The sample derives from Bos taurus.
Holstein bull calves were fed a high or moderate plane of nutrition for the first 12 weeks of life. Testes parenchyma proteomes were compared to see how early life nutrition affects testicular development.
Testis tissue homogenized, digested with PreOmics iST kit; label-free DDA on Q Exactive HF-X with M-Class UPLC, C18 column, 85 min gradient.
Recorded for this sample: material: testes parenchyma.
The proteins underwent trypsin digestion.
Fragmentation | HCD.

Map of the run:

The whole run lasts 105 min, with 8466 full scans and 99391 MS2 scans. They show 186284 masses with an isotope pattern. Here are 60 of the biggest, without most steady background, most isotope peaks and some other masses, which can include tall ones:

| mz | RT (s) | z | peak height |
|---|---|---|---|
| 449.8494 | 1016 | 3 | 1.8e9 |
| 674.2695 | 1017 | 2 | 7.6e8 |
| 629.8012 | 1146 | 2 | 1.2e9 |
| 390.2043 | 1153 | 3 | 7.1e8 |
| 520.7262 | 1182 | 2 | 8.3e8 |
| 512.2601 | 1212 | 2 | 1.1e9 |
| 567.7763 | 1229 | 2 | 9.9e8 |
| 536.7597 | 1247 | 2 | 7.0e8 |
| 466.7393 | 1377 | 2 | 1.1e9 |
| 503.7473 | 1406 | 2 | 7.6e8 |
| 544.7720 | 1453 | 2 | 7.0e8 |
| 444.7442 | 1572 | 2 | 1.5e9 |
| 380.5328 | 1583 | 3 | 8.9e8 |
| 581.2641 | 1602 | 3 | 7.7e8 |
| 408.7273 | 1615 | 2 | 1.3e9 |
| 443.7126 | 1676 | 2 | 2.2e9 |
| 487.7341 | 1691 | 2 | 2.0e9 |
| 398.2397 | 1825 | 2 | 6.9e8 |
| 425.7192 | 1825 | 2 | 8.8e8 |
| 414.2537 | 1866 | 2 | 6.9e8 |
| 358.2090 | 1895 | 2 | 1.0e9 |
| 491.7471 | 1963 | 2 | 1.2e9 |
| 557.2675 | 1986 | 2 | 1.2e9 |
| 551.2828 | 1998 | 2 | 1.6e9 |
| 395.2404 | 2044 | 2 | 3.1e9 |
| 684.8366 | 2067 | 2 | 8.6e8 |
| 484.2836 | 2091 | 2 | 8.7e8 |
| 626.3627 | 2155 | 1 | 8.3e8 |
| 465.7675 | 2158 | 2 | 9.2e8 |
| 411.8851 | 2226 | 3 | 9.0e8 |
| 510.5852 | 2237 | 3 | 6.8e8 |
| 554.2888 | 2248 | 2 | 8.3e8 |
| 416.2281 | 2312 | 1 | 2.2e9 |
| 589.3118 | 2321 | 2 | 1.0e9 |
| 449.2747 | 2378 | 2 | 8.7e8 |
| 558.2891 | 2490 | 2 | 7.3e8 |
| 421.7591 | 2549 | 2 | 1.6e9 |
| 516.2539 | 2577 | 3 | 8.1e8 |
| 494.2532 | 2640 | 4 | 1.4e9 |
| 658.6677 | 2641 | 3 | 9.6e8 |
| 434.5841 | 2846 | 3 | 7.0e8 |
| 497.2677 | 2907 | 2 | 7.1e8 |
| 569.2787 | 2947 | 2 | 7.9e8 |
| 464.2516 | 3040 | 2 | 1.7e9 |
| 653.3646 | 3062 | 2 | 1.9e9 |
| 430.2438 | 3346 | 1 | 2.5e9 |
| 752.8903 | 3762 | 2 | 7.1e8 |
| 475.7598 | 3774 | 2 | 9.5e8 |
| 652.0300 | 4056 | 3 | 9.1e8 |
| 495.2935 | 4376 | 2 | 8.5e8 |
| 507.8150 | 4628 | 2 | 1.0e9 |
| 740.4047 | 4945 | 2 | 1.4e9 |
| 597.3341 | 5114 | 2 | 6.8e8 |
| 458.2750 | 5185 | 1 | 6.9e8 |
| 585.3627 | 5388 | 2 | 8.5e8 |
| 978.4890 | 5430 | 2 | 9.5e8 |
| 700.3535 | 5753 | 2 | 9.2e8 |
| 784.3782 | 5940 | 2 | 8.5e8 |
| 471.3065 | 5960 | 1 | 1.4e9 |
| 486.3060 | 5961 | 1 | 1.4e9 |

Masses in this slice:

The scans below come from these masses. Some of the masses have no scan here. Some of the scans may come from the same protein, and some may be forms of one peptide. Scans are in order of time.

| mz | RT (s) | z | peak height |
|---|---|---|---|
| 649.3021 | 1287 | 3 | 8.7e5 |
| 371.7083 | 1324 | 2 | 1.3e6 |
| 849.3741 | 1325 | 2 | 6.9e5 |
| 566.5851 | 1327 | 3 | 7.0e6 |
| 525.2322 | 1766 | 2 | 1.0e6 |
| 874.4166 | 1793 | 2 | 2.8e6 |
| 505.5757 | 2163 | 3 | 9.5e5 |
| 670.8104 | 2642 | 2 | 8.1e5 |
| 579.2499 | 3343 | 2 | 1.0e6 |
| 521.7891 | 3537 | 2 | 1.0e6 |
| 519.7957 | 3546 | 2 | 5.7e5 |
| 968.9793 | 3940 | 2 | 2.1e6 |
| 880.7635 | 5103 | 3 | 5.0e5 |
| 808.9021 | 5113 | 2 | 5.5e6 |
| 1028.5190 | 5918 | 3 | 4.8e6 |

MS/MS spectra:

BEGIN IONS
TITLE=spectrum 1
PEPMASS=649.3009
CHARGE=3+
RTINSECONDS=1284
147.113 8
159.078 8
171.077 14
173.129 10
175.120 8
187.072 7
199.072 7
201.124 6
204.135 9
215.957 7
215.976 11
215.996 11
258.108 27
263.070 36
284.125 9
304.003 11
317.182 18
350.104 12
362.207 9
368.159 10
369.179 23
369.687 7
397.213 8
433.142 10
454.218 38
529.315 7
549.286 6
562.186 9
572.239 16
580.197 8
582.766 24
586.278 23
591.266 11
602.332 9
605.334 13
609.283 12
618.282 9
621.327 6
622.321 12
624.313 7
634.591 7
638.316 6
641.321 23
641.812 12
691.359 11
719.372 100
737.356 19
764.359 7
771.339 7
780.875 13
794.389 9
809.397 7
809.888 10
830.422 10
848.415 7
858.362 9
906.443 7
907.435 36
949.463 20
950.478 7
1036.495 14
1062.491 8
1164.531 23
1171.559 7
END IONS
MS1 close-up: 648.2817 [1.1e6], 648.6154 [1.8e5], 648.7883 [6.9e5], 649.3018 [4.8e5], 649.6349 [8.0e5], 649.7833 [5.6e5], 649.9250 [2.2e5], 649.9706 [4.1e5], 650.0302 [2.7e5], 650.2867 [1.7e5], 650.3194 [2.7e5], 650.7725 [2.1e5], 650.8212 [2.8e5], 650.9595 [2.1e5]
Annotation: 147.113 (y(1) +K), 204.135 (y(2) +G), 317.182 (y(3) +P(+15.99)), 624.313 (y(6) +P(+15.99)GH), 737.356 (y(7) +P(+15.99)), 369.179 (y(7)^2), 794.389 (y(8) +G), 907.435 (y(9) +P(+15.99)), 454.218 (y(9)^2), 1164.531 (y(12) +P(+15.99)GS), 582.766 (y(12)^2), 780.875 (y(16)^2), 258.108 (b(3) +SGP(+15.99)), 368.159 (b(5)-18), 764.359 (b(9)-18), 284.125 (GPE internal)
Candidate: SGP(+15.99)AGPEGLP(+15.99)GSP(+15.99)GP(+15.99)P(+15.99)GHP(+15.99)GK, 70%

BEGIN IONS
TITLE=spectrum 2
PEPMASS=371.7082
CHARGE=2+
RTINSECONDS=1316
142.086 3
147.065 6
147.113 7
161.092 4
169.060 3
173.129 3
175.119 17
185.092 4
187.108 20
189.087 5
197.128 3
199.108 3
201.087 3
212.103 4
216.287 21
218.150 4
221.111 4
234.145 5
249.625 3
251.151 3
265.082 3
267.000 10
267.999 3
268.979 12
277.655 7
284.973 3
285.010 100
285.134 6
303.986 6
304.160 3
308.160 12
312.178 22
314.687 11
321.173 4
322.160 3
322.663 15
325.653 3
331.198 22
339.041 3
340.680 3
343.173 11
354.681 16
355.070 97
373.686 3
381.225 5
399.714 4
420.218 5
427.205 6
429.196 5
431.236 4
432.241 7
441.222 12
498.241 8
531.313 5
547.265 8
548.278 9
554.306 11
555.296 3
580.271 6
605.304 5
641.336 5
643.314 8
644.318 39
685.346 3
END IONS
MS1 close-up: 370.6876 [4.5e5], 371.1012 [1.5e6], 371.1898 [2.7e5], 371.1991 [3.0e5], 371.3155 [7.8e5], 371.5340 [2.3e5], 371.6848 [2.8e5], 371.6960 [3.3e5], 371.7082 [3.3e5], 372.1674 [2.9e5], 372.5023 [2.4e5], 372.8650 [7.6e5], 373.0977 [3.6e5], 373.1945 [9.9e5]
Annotation: 147.113 (y(1) +K), 234.145 (y(2) +S), 331.198 (y(3) +P), 531.313 (y(5) +SL), 314.687 (y(6)^2 +P), 212.103 (b(2) +NP)
Candidate: NPSLPSK, 90%

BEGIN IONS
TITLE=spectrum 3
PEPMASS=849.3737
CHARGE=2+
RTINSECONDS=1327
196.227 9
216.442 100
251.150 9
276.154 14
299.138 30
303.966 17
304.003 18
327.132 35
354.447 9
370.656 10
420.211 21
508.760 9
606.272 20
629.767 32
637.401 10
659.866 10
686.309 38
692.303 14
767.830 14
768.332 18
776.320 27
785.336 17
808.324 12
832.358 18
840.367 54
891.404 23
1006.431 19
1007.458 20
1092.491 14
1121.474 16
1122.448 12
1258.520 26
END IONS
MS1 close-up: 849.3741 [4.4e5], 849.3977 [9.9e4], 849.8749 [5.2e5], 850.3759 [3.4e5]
Annotation: 276.154 (y(2) +EK), 420.211 (y(4) +GS), 606.272 (y(6) +GE), 891.404 (y(8) +RE), 1006.431 (y(9) +D), 1121.474 (y(10) +D), 1258.520 (y(11) +H), 629.767 (y(11)^2), 686.309 (y(12)^2 +L), 767.830 (y(13)^2 +Y), 327.132 (b(2) +YY), 692.303 (b(5) +LHD), 1092.491 (b(8) +DRE), 776.320 (b(13)^2), 299.138 (a(2)), 840.367 (parent-18^2), 251.150 (LH internal), 768.332 (y(13)^2 M+1)
Candidate: YYLHDDREGEGSEK, 99%

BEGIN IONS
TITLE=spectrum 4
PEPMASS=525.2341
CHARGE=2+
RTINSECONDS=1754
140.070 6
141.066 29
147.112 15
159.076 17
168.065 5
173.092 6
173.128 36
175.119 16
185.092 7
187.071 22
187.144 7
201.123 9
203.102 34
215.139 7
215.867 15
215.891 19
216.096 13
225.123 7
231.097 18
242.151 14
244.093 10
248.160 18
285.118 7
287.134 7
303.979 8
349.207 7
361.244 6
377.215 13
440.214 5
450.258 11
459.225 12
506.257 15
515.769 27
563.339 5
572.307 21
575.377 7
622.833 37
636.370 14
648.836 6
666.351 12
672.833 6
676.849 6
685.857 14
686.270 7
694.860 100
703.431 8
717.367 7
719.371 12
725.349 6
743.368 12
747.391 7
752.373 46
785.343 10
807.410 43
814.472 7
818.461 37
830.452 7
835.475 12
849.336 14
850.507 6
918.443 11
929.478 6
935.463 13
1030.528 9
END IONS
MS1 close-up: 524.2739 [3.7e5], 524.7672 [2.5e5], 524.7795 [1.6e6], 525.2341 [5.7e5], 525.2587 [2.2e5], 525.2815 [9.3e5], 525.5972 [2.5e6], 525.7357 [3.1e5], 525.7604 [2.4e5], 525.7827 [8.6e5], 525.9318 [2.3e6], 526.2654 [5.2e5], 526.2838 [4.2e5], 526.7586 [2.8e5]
Annotation: 147.112 (y(1) +K), 686.270 (y(5)), 849.336 (y(6) +Y), 201.123 (b(2) +SL), 785.343 (y(6)-64), 173.128 (a(2))
Candidate: SLYYDM(+15.99)NK, 90%

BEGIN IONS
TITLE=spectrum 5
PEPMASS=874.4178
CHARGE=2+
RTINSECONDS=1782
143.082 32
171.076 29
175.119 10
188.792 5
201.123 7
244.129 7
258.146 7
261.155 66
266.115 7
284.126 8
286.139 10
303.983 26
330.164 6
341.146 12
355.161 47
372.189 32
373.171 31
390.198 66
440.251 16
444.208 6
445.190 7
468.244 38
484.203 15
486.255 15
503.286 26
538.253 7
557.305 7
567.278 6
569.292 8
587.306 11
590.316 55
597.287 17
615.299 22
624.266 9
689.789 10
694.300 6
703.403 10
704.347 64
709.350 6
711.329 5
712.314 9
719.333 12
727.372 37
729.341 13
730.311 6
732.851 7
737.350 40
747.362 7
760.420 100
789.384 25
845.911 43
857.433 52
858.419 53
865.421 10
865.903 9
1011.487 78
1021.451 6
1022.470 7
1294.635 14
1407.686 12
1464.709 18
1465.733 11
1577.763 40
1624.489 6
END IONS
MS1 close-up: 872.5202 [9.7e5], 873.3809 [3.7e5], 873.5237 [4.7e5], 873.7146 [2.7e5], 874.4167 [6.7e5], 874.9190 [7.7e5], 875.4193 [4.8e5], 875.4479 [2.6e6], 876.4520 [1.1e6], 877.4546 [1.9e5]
Annotation: 175.119 (y(1) +R), 557.305 (y(5)), 727.372 (y(7) +P(+15.99)G), 1011.487 (y(10) +P(+15.99)GN), 1294.635 (y(13) +P(+15.99)GL), 1407.686 (y(14) +P(+15.99)), 704.347 (y(14)^2), 1464.709 (y(15) +G), 732.851 (y(15)^2), 1577.763 (y(16) +P(+15.99)), 789.384 (y(16)^2), 845.911 (y(17)^2 +P(+15.99)), 171.076 (b(2) +GP(+15.99)), 284.126 (b(3) +P(+15.99)), 341.146 (b(4) +G), 624.266 (b(7) +P(+15.99)P(+15.99)G), 737.350 (b(8) +L), 1021.451 (b(11) +P(+15.99)GN), 709.350 (y(7)-18), 266.115 (b(3)-18), 719.333 (b(8)-18), 143.082 (a(2)), 865.421 (parent-18^2), 865.903 (parent-17^2), 286.139 (VGE internal), 567.278 (P(+15.99)GP(+15.99)P(+15.99)GL internal)
Candidate: GP(+15.99)P(+15.99)GP(+15.99)P(+15.99)GLP(+15.99)GNP(+15.99)GPVGER, 75%

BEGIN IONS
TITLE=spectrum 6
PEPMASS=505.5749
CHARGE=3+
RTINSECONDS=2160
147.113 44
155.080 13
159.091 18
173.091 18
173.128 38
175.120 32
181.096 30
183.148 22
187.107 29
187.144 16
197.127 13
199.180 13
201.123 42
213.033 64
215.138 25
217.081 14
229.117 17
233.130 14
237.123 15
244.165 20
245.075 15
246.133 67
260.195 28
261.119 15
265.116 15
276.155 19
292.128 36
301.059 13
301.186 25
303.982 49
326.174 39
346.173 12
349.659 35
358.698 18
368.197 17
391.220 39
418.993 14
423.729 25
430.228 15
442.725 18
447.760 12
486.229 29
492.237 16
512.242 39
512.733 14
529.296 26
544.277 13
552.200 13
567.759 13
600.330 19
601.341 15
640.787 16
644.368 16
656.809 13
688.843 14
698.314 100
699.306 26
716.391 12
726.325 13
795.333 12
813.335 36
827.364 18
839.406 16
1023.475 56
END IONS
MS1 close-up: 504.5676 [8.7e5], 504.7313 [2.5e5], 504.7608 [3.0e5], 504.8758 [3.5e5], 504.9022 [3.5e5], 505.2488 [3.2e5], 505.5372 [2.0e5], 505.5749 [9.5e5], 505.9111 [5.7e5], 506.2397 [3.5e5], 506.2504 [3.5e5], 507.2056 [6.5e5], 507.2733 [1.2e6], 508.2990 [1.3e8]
Annotation: 147.113 (y(1) +K), 486.229 (y(4) +SHD), 698.314 (y(6) +PD), 349.659 (y(6)^2), 813.335 (y(7) +D), 1023.475 (y(9) +PL), 512.242 (y(9)^2), 201.123 (b(2) +VT), 292.128 (y(5)-18^2), 795.333 (y(7)-18), 567.759 (y(10)-17^2), 346.173 (b(3)-18), 173.128 (a(2)), 326.174 (PLD internal), 552.200 (PDSHD internal)
Candidate: VTYQPLDPDSHDK, 99%

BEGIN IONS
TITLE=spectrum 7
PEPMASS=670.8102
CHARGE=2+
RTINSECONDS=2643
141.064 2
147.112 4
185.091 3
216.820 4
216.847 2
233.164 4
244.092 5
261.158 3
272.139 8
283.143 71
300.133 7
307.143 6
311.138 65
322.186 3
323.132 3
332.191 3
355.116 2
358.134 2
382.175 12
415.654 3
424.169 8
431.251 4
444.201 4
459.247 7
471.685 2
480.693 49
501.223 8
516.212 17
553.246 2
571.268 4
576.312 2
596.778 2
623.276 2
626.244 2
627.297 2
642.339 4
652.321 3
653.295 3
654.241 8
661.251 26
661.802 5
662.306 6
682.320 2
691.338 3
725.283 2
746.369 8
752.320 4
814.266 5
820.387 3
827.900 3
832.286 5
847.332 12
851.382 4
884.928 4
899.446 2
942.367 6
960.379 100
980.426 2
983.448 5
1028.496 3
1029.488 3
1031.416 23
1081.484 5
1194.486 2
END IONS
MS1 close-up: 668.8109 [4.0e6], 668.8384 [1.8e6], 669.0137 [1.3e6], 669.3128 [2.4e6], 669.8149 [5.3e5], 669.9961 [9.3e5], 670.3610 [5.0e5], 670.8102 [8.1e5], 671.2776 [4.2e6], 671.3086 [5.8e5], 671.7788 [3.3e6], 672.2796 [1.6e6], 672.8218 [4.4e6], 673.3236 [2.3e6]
Annotation: 147.112 (y(1) +K), 332.191 (y(3) +GQ), 576.312 (y(5) +LM), 691.338 (y(6) +D), 820.387 (y(7) +E), 983.448 (y(8) +Y), 661.802 (parent-18^2), 662.306 (parent-17^2)
Candidate: QTQYEDLMGQK, 90%

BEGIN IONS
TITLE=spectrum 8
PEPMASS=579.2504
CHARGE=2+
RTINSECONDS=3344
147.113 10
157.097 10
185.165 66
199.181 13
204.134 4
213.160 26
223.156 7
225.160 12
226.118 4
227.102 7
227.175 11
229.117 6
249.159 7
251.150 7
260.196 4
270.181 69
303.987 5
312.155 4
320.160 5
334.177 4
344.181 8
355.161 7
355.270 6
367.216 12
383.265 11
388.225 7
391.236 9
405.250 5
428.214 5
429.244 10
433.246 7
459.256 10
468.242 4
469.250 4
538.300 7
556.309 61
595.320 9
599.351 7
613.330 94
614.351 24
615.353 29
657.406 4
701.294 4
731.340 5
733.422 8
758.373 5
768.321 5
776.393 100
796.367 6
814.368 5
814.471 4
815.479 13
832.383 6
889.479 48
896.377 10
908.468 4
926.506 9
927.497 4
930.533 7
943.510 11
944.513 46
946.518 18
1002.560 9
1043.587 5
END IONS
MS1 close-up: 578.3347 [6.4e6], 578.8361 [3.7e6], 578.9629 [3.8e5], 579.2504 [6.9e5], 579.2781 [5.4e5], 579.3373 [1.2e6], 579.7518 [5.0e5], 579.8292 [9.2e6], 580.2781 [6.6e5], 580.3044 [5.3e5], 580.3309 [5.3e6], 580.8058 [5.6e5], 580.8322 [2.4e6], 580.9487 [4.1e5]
Annotation: 147.113 (y(1) +K), 391.236 (y(3) +PF), 768.321 (y(6) +M(+15.99)DD), 896.377 (y(8) +GA), 832.383 (y(8)-64)
Candidate: GGFGAM(+15.99)DDPFK, 90%

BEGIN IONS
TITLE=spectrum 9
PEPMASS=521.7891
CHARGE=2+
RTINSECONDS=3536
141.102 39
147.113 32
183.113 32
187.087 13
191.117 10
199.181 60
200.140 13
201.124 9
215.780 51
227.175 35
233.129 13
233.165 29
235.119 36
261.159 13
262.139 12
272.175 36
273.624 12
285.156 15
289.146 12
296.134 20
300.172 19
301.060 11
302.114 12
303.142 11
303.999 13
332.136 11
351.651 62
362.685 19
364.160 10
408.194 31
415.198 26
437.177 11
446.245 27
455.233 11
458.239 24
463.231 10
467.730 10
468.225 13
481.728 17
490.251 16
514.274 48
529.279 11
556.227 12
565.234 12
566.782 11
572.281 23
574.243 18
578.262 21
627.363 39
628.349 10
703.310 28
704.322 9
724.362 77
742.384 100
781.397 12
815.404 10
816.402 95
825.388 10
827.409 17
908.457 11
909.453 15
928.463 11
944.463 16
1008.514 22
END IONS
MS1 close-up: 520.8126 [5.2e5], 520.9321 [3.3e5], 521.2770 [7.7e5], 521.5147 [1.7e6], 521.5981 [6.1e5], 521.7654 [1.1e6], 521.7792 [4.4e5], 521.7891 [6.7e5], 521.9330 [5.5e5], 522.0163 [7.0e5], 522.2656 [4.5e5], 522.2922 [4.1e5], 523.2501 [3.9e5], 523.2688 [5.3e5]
Annotation: 458.239 (y(4)), 572.281 (y(5) +N), 703.310 (y(6) +M), 816.402 (y(7) +L), 227.175 (b(2) +LI), 199.181 (a(2))
Candidate: LILMNPEGR, 99%
Likely interfering peptide: HPDSHQLFIGNLPHEVDK (4+, m/z 521.51): 147.113 (y(1)), 235.119 (b(2)), 262.139 (y(2)), 437.177 (b(4)), 490.251 (y(4)), 724.362 (y(6)), 1008.514 (y(9))

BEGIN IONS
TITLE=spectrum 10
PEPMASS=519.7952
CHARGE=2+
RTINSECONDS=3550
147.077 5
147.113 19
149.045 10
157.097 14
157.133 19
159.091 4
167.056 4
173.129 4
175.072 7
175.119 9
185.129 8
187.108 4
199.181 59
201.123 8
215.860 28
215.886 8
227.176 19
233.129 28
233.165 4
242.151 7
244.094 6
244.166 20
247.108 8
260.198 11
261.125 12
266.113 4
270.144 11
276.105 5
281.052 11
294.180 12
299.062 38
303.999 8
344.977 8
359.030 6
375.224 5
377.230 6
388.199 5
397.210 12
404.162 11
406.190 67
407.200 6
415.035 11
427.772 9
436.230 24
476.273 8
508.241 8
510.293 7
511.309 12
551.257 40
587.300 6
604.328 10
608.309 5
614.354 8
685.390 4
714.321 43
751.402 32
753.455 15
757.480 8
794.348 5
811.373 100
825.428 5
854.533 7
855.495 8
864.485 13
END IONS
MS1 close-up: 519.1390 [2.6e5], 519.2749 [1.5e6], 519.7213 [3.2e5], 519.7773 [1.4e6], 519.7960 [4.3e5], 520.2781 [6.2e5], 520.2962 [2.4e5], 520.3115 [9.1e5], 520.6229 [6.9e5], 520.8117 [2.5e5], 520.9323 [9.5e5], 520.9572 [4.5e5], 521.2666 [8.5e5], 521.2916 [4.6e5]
Annotation: 147.113 (y(1) +K), 244.166 (y(2) +P), 753.455 (y(7)), 377.230 (y(7)^2), 157.097 (b(2) +GV), 864.485 (y(8)-18)
Candidate: GVEPDIAIPK, 90%
Likely interfering peptide: IIPYDFNR (2+, m/z 519.27): 175.119 (y(1)), 227.176 (b(2)), 436.230 (y(3)), 551.257 (y(4)), 714.321 (y(5)), 811.373 (y(6))

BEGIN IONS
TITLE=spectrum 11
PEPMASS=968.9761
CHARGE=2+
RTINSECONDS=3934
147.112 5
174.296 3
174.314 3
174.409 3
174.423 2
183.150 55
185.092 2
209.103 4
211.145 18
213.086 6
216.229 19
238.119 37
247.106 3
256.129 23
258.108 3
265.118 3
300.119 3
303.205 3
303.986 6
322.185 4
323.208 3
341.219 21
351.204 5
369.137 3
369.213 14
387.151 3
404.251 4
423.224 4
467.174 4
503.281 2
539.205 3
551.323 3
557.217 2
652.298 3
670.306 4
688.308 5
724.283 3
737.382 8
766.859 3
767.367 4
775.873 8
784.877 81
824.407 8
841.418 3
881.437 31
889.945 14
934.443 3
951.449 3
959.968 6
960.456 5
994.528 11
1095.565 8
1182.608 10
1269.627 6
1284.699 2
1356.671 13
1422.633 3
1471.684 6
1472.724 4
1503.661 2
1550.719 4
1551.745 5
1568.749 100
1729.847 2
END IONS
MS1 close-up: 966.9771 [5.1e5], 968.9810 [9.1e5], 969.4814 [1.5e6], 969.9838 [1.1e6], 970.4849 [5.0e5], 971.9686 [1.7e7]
Annotation: 147.112 (y(1) +K), 303.205 (y(3) +GV), 404.251 (y(4) +T), 551.323 (y(5) +F), 737.382 (y(7) +GE), 824.407 (y(8) +S), 881.437 (y(9) +G), 994.528 (y(10) +L), 1095.565 (y(11) +T), 1182.608 (y(12) +S), 1269.627 (y(13) +S), 1356.671 (y(14) +S), 1471.684 (y(15) +D), 1568.749 (y(16) +P), 784.877 (y(16)^2), 841.418 (y(17)^2 +I), 889.945 (y(18)^2 +P), 256.129 (b(3) +GTP), 369.213 (b(4) +I), 1550.719 (y(16)-18), 1551.745 (y(16)-17), 775.873 (y(16)-18^2), 238.119 (b(3)-18), 351.204 (b(4)-18), 341.219 (a(4)), 959.968 (parent-18^2), 960.456 (parent-17^2), 183.150 (PI-28 internal), 185.092 (PD-28 internal), 211.145 (PI internal), 213.086 (PD internal), 300.119 (PDS internal), 387.151 (PDSS internal), 423.224 (PIPD internal)
Candidate: GTPIPDSSSTLGSGEFTGVK, 99%

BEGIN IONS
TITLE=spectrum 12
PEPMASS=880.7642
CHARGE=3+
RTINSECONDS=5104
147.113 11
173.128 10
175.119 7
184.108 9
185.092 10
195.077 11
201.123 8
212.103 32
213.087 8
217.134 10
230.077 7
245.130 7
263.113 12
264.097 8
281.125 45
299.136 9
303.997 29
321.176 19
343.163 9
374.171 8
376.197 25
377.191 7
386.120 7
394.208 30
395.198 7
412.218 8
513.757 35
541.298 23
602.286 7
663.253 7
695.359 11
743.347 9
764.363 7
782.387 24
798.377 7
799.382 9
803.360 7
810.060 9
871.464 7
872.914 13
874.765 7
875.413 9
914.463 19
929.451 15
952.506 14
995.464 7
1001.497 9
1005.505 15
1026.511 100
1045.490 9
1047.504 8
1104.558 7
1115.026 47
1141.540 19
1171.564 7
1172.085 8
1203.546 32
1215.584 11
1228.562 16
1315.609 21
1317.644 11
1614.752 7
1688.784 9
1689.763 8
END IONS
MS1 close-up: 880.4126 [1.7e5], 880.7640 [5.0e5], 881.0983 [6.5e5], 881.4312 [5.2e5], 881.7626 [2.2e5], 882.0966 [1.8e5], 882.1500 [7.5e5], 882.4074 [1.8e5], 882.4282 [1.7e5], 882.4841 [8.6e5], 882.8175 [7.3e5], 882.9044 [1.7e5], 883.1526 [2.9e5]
Annotation: 147.113 (y(1) +K), 321.176 (y(3) +SS), 695.359 (y(7)), 782.387 (y(8) +S), 929.451 (y(9) +F), 1026.511 (y(10) +P), 513.757 (y(10)^2), 1141.540 (y(11) +D), 1228.562 (y(12) +S), 1315.609 (y(13) +S), 1688.784 (y(16) +PFE), 1115.026 (y(21)^2), 1171.564 (y(22)^2 +L), 212.103 (b(2) +NP), 299.136 (b(3) +S), 412.218 (b(4) +L), 952.506 (b(9)), 1614.752 (b(15)), 195.077 (b(2)-17), 281.125 (b(3)-18), 394.208 (b(4)-18), 395.198 (b(4)-17), 799.382 (b(15)-17^2), 184.108 (a(2)), 874.765 (parent-18^3), 173.128 (SL-28 internal), 185.092 (PS internal), 201.123 (SL internal), 213.087 (DP internal), 217.134 (PF-28 internal), 245.130 (PF internal), 374.171 (PFE internal), 541.298 (PSKLD internal)
Candidate: NPSLPSKLDPFESSDPFSSSTVSSK, 99%

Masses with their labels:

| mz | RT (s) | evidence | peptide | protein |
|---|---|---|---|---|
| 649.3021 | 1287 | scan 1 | SGP(+15.99)AGPEGLP(+15.99)GSP(+15.99)GP(+15.99)P(+15.99)GHP(+15.99)GK (uncertain) | COL4A3, if the peptide is right |
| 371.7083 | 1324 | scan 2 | NPSLPSK | EPS15L1 |
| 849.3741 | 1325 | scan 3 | YYLHDDREGEGSEK | THRAP3 |
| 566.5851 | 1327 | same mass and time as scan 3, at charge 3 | YYLHDDREGEGSEK | THRAP3 |
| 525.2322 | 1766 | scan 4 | SLYYDM(+15.99)NK | PTPRM |
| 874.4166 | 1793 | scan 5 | GP(+15.99)P(+15.99)GP(+15.99)P(+15.99)GLP(+15.99)GNP(+15.99)GPVGER (uncertain) | COL4A3, if the peptide is right |
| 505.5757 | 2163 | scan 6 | VTYQPLDPDSHDK | PFKFB2 |
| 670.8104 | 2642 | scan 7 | QTQYEDLMGQK | GRIPAP1 |
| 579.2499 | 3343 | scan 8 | GGFGAM(+15.99)DDPFK | EPS15L1 |
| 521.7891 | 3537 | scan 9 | LILMNPEGR | PTPRM |
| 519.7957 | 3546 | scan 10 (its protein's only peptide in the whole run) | GVEPDIAIPK | CCDC137 (rests on one peptide) |
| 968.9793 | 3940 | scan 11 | GTPIPDSSSTLGSGEFTGVK | EPS15L1 |
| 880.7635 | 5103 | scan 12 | NPSLPSKLDPFESSDPFSSSTVSSK | EPS15L1 |
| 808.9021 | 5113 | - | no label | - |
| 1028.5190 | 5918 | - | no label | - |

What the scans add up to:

- Scans 2, 8, 11 and 12: 4 peptides of Epidermal growth factor receptor substrate 15-like 1 (EPS15L1, A0A3Q1MMI6). These scans cover residues 447-466, 674-684 and 777-801 of its 992 residues.
- Scans 4 and 9: 2 peptides of protein-tyrosine-phosphatase (PTPRM, E1BPU9). These scans cover residues 459-467 and 1185-1192 of its 1468 residues.